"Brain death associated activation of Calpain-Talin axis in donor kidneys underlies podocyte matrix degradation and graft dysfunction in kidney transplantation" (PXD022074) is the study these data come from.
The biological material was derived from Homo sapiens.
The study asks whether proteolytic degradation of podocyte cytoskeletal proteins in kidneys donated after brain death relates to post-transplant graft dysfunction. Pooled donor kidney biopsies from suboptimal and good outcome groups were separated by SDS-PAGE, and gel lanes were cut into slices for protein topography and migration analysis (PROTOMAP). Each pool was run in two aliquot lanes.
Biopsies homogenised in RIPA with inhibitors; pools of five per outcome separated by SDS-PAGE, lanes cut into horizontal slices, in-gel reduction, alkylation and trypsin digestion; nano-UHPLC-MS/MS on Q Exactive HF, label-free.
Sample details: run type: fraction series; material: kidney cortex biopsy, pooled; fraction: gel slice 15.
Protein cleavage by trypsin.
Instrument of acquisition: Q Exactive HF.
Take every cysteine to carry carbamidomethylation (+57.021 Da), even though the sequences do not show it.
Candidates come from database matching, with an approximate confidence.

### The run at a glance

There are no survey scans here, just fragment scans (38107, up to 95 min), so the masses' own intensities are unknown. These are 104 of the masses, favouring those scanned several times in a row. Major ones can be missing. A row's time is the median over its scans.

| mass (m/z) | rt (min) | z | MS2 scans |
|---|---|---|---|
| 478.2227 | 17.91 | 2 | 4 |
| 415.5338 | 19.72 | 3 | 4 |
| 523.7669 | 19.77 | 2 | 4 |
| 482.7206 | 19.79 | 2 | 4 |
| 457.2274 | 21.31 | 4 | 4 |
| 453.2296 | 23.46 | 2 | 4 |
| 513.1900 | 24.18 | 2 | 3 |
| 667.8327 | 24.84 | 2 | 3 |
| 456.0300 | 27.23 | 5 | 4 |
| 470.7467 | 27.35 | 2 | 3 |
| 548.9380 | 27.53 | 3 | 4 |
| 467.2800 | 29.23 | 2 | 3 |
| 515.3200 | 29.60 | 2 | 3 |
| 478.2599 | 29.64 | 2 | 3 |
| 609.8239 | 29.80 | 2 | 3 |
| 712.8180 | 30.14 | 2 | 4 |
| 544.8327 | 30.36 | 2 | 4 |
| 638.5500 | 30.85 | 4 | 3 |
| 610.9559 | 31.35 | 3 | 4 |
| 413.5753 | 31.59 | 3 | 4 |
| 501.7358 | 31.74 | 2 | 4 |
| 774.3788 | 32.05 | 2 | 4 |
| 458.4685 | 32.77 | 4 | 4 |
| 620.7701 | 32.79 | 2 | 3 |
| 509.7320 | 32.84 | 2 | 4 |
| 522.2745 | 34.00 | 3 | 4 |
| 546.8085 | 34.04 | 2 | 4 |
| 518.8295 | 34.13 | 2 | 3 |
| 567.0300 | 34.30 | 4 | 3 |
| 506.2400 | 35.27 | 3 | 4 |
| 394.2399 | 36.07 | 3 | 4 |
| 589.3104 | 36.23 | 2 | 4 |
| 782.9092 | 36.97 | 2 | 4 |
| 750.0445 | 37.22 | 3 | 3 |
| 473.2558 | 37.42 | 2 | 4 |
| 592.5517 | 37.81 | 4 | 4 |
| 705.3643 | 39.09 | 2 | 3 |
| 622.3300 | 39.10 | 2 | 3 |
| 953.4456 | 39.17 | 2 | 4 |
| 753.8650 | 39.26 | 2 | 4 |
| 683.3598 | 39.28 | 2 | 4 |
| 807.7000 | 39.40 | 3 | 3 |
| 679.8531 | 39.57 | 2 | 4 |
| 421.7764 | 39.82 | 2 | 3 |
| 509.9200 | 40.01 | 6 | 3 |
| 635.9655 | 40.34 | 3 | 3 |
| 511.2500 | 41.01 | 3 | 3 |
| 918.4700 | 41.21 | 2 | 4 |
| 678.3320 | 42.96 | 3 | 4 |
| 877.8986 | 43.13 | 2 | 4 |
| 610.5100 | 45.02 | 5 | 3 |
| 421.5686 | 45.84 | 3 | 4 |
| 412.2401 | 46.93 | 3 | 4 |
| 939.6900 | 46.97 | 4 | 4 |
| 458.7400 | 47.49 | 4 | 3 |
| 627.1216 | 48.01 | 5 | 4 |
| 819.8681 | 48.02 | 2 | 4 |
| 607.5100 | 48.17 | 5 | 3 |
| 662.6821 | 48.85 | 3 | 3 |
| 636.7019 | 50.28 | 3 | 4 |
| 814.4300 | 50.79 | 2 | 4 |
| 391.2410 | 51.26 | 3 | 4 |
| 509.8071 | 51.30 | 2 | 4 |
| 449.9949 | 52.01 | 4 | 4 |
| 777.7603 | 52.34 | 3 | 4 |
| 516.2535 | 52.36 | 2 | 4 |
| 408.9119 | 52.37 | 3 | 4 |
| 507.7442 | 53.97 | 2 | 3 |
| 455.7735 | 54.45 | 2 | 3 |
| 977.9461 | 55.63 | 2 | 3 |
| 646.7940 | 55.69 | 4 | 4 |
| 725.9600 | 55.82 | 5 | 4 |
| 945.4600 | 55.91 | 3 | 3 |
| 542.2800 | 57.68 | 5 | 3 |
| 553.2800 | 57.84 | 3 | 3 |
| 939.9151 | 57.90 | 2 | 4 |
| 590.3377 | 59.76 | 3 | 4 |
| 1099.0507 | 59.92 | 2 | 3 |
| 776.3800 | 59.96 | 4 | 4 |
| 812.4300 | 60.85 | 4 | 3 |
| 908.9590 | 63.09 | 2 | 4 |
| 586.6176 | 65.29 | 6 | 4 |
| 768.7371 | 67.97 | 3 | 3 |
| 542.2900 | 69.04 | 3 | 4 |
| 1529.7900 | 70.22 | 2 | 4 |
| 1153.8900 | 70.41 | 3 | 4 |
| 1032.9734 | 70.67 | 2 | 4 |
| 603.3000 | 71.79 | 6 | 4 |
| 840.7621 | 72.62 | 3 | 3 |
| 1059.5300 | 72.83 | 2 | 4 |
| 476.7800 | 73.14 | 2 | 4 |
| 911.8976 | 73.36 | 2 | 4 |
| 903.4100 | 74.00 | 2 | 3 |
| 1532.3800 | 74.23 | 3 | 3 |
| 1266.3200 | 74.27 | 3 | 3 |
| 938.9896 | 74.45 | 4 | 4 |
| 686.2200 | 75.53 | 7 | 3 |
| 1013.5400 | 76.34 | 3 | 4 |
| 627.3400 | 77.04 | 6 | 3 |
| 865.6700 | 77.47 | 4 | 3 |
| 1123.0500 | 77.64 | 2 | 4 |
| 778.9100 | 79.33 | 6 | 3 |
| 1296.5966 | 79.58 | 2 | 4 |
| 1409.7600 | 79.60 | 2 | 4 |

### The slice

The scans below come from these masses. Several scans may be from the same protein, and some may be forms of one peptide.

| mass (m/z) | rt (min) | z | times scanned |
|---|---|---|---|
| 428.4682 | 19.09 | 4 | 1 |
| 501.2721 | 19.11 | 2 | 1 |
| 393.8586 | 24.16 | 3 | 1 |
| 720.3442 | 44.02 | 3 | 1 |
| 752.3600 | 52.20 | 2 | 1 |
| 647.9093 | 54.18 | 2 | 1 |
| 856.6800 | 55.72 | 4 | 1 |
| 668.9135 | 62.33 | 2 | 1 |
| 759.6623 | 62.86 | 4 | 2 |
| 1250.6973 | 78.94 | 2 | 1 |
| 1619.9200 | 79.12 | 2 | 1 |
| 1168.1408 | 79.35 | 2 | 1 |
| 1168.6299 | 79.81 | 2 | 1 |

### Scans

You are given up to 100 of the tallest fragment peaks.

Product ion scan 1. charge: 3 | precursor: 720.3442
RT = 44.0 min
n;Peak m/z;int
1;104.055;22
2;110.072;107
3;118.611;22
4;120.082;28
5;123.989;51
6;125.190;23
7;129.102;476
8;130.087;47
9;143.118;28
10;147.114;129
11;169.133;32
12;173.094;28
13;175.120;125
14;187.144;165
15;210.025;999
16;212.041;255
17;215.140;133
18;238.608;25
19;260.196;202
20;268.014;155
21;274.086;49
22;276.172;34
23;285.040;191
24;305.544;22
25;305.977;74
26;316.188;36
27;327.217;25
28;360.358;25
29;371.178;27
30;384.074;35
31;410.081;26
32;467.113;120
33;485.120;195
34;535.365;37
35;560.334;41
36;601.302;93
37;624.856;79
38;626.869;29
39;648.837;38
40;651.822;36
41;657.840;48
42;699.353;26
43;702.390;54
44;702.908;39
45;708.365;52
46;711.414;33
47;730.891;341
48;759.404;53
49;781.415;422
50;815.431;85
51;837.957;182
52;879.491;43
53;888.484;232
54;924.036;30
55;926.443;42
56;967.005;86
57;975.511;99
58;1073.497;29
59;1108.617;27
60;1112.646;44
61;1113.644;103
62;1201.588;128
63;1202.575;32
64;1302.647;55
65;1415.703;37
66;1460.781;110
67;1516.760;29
Possible sequences: {"EGQEDQGLTKDFSN[+0.9840]SPLHR": 0.40, "anything else": 0.60}
Matched peaks: 110.072 is H immonium; 120.082 is F immonium; 175.120 is y1; 601.302 is y10²⁺; 651.822 is y11²⁺; 699.353 is y12-H2O²⁺; 708.365 is y12²⁺; 1073.497 is y9; 1201.588 is y10; 1302.647 is y11; 1415.703 is y12

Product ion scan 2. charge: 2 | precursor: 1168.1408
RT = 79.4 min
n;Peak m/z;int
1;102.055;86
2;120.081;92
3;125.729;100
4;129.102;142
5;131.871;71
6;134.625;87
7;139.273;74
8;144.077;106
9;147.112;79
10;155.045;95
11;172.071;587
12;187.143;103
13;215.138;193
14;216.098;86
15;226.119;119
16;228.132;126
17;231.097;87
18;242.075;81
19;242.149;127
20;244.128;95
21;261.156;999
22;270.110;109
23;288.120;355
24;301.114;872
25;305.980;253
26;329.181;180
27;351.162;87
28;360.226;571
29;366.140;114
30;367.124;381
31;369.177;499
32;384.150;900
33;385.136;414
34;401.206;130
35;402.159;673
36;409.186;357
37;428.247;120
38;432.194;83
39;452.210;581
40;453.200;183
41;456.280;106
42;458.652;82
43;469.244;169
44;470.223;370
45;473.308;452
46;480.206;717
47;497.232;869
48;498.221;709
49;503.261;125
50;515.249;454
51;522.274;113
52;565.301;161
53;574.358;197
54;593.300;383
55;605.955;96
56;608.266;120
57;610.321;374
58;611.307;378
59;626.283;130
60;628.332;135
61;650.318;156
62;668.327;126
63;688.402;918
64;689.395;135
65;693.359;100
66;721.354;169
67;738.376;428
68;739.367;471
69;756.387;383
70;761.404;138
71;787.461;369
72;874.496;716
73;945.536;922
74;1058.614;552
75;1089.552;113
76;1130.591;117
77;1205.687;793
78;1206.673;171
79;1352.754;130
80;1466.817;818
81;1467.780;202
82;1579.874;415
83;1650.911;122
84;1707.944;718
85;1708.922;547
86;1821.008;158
Possible sequences: {"NGETLLGAINFFIASVNTLVNK": 0.99}
Matched peaks: 102.055 is E immonium; 120.081 is F immonium; 129.102 is y1-H2O; 144.077 is a2; 147.112 is y1; 155.045 is b2-NH3; 172.071 is b2; 187.143 is internal-TL-CO; 215.138 is internal-TL; 216.098 is internal-NT; 228.132 is internal-IN; 231.097 is internal-ET; 242.149 is internal-LGA; 244.128 is y2-NH3; 261.156 is y2; 270.110 is internal-GET-H2O; 288.120 is internal-GET; 301.114 is b3; 329.181 is internal-NTL; 360.226 is y3; 384.150 is b4-H2O; 385.136 is b4-NH3; 402.159 is b4; 409.186 is internal-NFF; 428.247 is internal-VNTL; 456.280 is y4-NH3; 473.308 is y4; 497.232 is b5-H2O; 498.221 is b5-NH3; 515.249 is b5; 522.274 is internal-INFF; 574.358 is y5; 610.321 is b6-H2O; 611.307 is b6-NH3; 628.332 is b6; 668.327 is b7-NH3; 688.402 is y6; 738.376 is b8-H2O; 739.367 is b8-NH3; 756.387 is b8; 787.461 is y7; 874.496 is y8; 945.536 is y9; 1058.614 is y10; 1130.591 is b11; 1205.687 is y11; 1352.754 is y12; 1466.817 is y13; 1579.874 is y14; 1650.911 is y15; 1707.944 is y16; 1821.008 is y17

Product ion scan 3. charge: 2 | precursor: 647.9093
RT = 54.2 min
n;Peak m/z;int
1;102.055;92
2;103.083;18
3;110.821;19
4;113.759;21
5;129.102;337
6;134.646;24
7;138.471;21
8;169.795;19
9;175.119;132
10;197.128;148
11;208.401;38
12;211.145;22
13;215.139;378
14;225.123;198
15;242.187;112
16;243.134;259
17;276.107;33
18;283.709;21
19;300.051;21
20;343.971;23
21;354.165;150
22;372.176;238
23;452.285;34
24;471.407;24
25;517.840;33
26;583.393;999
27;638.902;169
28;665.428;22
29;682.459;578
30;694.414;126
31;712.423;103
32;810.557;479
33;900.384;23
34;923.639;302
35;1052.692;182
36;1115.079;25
Possible sequences: {"ELELKVPLVVR": 0.99}
Matched peaks: 102.055 is a1; 175.119 is y1; 197.128 is internal-VP; 211.145 is internal-PL; 215.139 is a2; 225.123 is b2-H2O; 242.187 is internal-LK; 243.134 is b2; 354.165 is b3-H2O; 372.176 is b3; 517.840 is y9-H2O²⁺; 583.393 is y5; 638.902 is p-H2O²⁺; 665.428 is y6-NH3; 682.459 is y6; 694.414 is b6-H2O; 712.423 is b6; 810.557 is y7; 923.639 is y8; 1052.692 is y9

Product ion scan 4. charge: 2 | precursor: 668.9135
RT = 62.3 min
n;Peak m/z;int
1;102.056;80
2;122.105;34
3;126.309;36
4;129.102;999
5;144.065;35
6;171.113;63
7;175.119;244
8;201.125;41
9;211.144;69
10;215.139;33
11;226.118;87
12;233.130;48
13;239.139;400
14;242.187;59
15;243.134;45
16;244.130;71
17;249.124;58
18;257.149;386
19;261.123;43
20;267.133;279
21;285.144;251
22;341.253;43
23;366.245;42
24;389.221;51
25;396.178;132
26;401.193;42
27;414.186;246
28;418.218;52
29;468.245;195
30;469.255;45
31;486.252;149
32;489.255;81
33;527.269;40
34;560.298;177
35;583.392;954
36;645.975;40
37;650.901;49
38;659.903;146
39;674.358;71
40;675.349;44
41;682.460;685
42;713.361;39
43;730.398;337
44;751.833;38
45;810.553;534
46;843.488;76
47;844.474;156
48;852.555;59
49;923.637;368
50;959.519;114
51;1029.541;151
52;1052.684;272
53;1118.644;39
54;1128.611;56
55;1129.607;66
Possible sequences: {"[+42.0106]-ELELKVPLVVR": 0.35, "anything else": 0.65}
Matched peaks: 102.056 is E immonium; 144.065 is a1; 175.119 is y1; 211.144 is internal-PL; 215.139 is internal-LE-CO; 242.187 is internal-LK; 243.134 is internal-LE; 257.149 is a2; 267.133 is b2-H2O; 285.144 is b2; 341.253 is internal-LKV; 396.178 is b3-H2O; 414.186 is b3; 527.269 is b4; 583.392 is y5; 659.903 is p-H2O²⁺; 682.460 is y6; 810.553 is y7; 923.637 is y8; 1052.684 is y9

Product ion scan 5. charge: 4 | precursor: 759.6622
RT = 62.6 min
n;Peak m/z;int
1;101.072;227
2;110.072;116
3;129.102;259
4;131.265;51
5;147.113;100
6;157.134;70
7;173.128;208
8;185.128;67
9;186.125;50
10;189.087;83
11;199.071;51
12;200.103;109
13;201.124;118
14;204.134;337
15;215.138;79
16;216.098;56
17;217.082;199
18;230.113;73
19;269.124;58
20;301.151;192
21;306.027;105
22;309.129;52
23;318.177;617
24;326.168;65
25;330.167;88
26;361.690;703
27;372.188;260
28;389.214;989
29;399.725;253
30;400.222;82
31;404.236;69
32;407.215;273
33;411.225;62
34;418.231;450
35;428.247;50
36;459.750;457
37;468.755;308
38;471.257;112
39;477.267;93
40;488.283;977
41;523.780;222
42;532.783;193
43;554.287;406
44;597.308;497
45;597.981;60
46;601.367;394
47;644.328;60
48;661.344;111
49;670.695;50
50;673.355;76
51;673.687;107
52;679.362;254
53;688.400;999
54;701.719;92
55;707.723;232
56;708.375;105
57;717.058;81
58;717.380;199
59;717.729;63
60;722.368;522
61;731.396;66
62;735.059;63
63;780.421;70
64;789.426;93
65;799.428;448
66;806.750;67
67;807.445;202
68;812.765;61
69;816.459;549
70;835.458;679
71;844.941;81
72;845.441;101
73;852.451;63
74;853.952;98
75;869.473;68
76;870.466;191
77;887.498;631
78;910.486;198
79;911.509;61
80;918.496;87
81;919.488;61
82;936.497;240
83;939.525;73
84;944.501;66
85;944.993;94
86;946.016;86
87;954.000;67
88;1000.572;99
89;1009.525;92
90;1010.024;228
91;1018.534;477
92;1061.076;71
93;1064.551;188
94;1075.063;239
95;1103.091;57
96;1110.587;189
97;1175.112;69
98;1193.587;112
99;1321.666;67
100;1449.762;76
Possible sequences: no peptide assigned

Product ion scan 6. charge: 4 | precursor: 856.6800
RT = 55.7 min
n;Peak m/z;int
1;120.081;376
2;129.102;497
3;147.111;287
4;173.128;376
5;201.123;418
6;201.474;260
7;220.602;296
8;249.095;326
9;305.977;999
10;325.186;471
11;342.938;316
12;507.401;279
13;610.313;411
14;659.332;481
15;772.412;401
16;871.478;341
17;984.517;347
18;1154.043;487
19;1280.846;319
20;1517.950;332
Possible sequences: unassigned

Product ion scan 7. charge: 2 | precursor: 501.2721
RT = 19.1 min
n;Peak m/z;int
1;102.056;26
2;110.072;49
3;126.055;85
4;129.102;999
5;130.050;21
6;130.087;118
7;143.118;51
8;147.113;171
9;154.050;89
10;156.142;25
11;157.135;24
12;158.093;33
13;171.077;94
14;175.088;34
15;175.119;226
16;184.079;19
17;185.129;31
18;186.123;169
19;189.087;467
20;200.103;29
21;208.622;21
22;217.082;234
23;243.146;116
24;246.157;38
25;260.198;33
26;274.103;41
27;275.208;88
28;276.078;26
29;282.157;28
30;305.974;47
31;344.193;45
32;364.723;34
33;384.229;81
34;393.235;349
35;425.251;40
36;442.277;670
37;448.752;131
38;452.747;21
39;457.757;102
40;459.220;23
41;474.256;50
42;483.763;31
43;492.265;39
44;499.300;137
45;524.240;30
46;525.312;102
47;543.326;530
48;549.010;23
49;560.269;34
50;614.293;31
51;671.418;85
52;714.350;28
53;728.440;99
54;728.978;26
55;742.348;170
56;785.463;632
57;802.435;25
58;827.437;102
Possible sequences: {"SEGGKTPVAR": 0.99}
Matched peaks: 102.056 is E immonium; 158.093 is y1-NH3; 175.119 is y1; 186.123 is internal-GK; 189.087 is a2; 217.082 is b2; 243.146 is internal-GGK; 246.157 is y2; 274.103 is b3; 344.193 is internal-GGKT; 364.723 is y7²⁺; 384.229 is y8-H2O²⁺; 393.235 is y8²⁺; 425.251 is y4-NH3; 442.277 is y4; 448.752 is y9-H2O²⁺; 457.757 is y9²⁺; 459.220 is b5; 492.265 is p-H2O²⁺; 525.312 is y5-H2O; 543.326 is y5; 560.269 is b6; 671.418 is y6; 728.440 is y7; 785.463 is y8

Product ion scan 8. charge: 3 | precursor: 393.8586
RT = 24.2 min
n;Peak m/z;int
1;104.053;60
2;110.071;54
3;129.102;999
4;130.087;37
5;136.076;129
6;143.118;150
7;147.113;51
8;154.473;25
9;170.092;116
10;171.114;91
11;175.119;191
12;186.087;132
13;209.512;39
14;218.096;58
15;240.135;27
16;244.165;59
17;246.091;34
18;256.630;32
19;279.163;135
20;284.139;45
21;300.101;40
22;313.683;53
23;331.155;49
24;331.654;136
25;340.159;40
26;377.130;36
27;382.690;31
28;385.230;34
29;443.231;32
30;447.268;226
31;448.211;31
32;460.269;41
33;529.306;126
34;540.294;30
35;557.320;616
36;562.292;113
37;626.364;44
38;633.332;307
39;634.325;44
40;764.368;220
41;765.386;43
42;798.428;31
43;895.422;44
Possible sequences: {"VANMMADSGKR": 0.99}
Matched peaks: 104.053 is M immonium; 143.118 is a2; 171.114 is b2; 175.119 is y1; 377.130 is internal-NMM; 382.690 is y7²⁺; 447.268 is y4; 448.211 is y8²⁺; 562.292 is y5; 633.332 is y6; 764.368 is y7; 895.422 is y8

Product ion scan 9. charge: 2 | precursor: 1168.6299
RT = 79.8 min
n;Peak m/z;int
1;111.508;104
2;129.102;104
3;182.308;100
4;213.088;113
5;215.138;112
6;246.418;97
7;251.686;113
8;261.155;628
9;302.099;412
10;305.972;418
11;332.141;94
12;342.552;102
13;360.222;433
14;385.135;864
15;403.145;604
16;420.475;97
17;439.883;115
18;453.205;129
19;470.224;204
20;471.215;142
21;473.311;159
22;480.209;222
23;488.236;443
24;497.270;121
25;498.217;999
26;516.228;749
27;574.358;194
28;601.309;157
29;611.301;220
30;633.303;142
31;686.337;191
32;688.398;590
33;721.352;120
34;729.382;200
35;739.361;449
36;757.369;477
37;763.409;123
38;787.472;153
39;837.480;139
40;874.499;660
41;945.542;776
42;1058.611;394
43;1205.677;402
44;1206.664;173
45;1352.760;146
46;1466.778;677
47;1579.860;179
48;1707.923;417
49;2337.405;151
Compared with scan 2, the neutral mass is about 0.98 Da heavier. The peaks in common include scan 2's y7, y8, y9, y10, y11, y12, y14 and y16. Shifted by that mass: that scan's b3 to 302.099, b4 to 403.145, b5 to 516.228, b8 to 757.369.
Possible sequences: {"N[+0.9840]GETLLGAINFFIASVNTLVNK": 0.99}
Matched peaks: 129.102 is y1-H2O; 215.138 is internal-TL; 261.155 is y2; 302.099 is b3; 360.222 is y3; 385.135 is b4-H2O; 403.145 is b4; 473.311 is y4; 488.236 is a5; 498.217 is b5-H2O; 516.228 is b5; 574.358 is y5; 611.301 is b6-H2O; 686.337 is b7; 688.398 is y6; 739.361 is b8-H2O; 757.369 is b8; 787.472 is y7; 874.499 is y8; 945.542 is y9; 1058.611 is y10; 1205.677 is y11; 1352.760 is y12; 1466.778 is y13; 1579.860 is y14; 1707.923 is y16

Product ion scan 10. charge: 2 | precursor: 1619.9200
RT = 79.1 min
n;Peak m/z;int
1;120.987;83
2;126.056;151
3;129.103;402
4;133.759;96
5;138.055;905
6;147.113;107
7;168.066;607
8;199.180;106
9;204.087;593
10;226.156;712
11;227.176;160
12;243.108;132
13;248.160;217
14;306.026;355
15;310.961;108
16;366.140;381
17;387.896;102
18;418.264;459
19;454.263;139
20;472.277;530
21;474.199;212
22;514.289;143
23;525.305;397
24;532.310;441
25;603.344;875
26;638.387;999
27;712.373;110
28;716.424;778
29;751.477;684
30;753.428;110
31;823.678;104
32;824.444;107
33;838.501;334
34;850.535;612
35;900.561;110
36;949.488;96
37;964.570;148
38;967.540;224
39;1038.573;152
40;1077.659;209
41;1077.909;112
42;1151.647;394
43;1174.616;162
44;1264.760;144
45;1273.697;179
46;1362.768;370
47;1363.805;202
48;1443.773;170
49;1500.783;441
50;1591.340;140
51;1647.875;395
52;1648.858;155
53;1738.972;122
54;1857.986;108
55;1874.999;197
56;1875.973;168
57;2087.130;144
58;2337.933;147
Possible sequences: {"LLTADPKVEAILVNIFGGIVNCAIIANGITK isolated at M+1": 0.98}
Matched peaks: 129.103 is y1-H2O; 147.113 is y1; 199.180 is a2; 227.176 is b2; 243.108 is internal-ANG; 248.160 is y2; 418.264 is y4; 454.263 is internal-PKVE; 514.289 is b5; 532.310 is y5; 603.344 is y6; 638.387 is internal-PKVEAI; 716.424 is y7; 824.444 is y16²⁺; 838.501 is b8; 900.561 is y9; 967.540 is b9; 1038.573 is b10; 1151.647 is b11; 1174.616 is y11; 1264.760 is b12; 1273.697 is y12; 1362.768 is y26²⁺; 1363.805 is b13; 1443.773 is y14; 1500.783 is y15; 1647.875 is y16; 1857.986 is y18-NH3; 1874.999 is y18; 2087.130 is y20

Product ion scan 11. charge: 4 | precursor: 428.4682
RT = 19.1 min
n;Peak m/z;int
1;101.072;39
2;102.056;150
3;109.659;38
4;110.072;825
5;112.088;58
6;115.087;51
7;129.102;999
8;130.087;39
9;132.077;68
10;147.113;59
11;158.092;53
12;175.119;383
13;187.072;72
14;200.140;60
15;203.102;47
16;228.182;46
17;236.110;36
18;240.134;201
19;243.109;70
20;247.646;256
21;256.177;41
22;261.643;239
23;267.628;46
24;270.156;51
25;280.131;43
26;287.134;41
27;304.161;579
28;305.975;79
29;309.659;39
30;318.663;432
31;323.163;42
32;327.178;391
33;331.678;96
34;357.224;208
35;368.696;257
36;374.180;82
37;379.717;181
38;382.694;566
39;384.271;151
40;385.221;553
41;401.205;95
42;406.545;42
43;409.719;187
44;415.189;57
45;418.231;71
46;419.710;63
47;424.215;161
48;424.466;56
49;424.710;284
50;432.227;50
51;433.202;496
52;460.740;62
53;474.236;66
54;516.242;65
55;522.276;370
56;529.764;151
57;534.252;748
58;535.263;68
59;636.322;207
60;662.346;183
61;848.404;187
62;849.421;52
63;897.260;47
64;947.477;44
Possible sequences: {"RVEHNQVGEKTEER": 0.99}
Matched peaks: 101.072 is Q immonium; 102.056 is E immonium; 110.072 is H immonium; 112.088 is R-NH3 immonium; 158.092 is y1-NH3; 175.119 is y1; 187.072 is internal-GE; 228.182 is a2; 243.109 is internal-NQ; 256.177 is b2; 261.643 is b4²⁺; 267.628 is y4²⁺; 287.134 is y2-NH3; 304.161 is y2; 309.659 is b5-H2O²⁺; 318.663 is b5²⁺; 323.163 is y5-NH3²⁺; 331.678 is y5²⁺; 357.224 is a3; 374.180 is b6-NH3²⁺; 382.694 is b6²⁺; 385.221 is b3; 415.189 is y3-H2O; 424.215 is p-NH3⁴⁺; 424.466 is p-NH3⁴⁺ 13C; 424.710 is y7²⁺; 432.227 is b7²⁺; 433.202 is y3; 460.740 is b8²⁺; 474.236 is y8²⁺; 516.242 is y4-H2O; 522.276 is b4; 529.764 is y9-NH3²⁺; 534.252 is y4; 636.322 is b5; 662.346 is y5; 848.404 is y7; 947.477 is y8

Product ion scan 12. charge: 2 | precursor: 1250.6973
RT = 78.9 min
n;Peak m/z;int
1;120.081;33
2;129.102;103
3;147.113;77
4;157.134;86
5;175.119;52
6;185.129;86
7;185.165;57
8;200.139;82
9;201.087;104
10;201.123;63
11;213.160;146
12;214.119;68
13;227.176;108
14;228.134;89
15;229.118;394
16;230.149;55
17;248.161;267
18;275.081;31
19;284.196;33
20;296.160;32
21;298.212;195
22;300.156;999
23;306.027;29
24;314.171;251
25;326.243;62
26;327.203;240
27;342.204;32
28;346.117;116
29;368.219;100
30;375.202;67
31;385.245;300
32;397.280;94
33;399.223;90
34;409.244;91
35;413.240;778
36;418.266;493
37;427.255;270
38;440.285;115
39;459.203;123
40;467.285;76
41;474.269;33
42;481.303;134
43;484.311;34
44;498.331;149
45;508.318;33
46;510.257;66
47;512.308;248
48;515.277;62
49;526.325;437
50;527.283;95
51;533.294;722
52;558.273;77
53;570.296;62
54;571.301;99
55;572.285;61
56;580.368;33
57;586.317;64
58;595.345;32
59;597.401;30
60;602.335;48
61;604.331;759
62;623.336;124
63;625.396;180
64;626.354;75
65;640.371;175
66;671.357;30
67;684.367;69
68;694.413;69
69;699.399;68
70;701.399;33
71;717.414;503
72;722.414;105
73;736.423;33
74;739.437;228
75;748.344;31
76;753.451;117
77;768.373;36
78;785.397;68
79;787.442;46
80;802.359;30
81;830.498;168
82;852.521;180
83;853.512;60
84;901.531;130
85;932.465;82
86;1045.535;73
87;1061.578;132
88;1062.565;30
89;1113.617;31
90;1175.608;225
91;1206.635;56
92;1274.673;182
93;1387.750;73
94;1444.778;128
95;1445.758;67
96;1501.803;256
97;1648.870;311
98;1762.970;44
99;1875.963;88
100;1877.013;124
Possible sequences: {"VEAILVNIFGGIVNCAIIAN[+0.9840]GITK": 0.99}
Matched peaks: 120.081 is F immonium; 129.102 is y1-H2O; 147.113 is y1; 157.134 is internal-AI-CO; 185.129 is internal-AI; 185.165 is internal-LV-CO; 200.139 is internal-NI-CO; 201.087 is internal-EA; 201.123 is a2; 213.160 is internal-LV; 214.119 is internal-VN; 227.176 is internal-IL; 228.134 is internal-NI; 229.118 is b2; 230.149 is y2-H2O; 248.161 is y2; 275.081 is internal-NC; 296.160 is internal-EAI-H2O; 298.212 is internal-AIL; 300.156 is b3; 314.171 is internal-EAI; 326.243 is internal-ILV; 327.203 is internal-LVN; 346.117 is internal-NCA; 375.202 is internal-NIF; 385.245 is a4; 397.280 is internal-AILV; 413.240 is b4; 418.266 is y4; 427.255 is internal-EAIL; 440.285 is internal-ILVN; 459.203 is internal-NCAI; 474.269 is internal-VNIF; 498.331 is a5; 508.318 is b5-H2O; 515.277 is y5-H2O; 526.325 is b5; 533.294 is y5; 586.317 is y6-H2O; 597.401 is a6; 604.331 is y6; 625.396 is b6; 699.399 is y7-H2O; 717.414 is y7; 722.414 is b7-NH3; 739.437 is b7; 830.498 is y8; 852.521 is b8; 901.531 is y9; 1061.578 is y10; 1113.617 is b11; 1175.608 is y11; 1274.673 is y12; 1387.750 is y13; 1444.778 is y14; 1501.803 is y15; 1648.870 is y16

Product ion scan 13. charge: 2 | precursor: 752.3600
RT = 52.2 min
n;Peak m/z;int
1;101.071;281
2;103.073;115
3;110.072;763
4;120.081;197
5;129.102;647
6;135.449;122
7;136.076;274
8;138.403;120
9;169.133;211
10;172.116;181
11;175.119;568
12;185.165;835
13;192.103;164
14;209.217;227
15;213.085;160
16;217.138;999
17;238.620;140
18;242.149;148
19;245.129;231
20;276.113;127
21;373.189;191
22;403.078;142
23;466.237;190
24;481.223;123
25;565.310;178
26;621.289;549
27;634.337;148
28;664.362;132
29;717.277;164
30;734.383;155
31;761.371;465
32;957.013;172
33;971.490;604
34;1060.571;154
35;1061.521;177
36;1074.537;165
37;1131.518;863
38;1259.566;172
Possible sequences: {"MLQCGYSVVFGSR": 0.99}
Matched peaks: 101.071 is Q immonium; 120.081 is F immonium; 136.076 is Y immonium; 175.119 is y1; 217.138 is a2; 242.149 is internal-LQ; 245.129 is b2; 373.189 is b3; 466.237 is y4; 565.310 is y5; 621.289 is y11-H2O²⁺; 664.362 is y6; 734.383 is y7-NH3; 971.490 is y9; 1131.518 is y10; 1259.566 is y11

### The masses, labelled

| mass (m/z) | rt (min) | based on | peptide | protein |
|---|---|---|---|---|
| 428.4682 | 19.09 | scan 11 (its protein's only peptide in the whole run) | RVEHNQVGEKTEER | TMPO (rests on one peptide) |
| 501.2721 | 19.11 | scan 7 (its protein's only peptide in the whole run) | SEGGKTPVAR | IKBIP (rests on one peptide) |
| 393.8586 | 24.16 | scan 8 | VANMMADSGKR | PLBD1 |
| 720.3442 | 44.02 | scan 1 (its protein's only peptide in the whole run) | EGQEDQGLTKDFSN[+0.9840]SPLHR (only a guess) | PTBP3, if the peptide is right (rests on one peptide) |
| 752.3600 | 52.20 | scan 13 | MLQCGYSVVFGSR | STEAP4 |
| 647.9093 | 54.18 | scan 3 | ELELKVPLVVR | SUCLG2 |
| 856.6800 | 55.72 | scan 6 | unlabelled | - |
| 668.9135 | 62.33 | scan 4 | [+42.0106]-ELELKVPLVVR (only a guess) | SUCLG2, if the peptide is right |
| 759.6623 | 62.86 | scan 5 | unlabelled | - |
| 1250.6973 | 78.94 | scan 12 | VEAILVNIFGGIVNCAIIAN[+0.9840]GITK | SUCLG2 |
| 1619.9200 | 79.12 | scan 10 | LLTADPKVEAILVNIFGGIVNCAIIANGITK isolated at M+1 | SUCLG2 |
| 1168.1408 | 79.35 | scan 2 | NGETLLGAINFFIASVNTLVNK | ARFIP1 |
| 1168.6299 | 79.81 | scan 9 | N[+0.9840]GETLLGAINFFIASVNTLVNK | ARFIP1 |

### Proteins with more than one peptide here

- Scans 3, 10 and 12: 3 peptides of Succinate--CoA ligase [GDP-forming] subunit beta, mitochondrial (SUCLG2, Q96I99). These scans cover residues 348-378 and 382-392 of its 432 residues. Scan 4 may belong here too.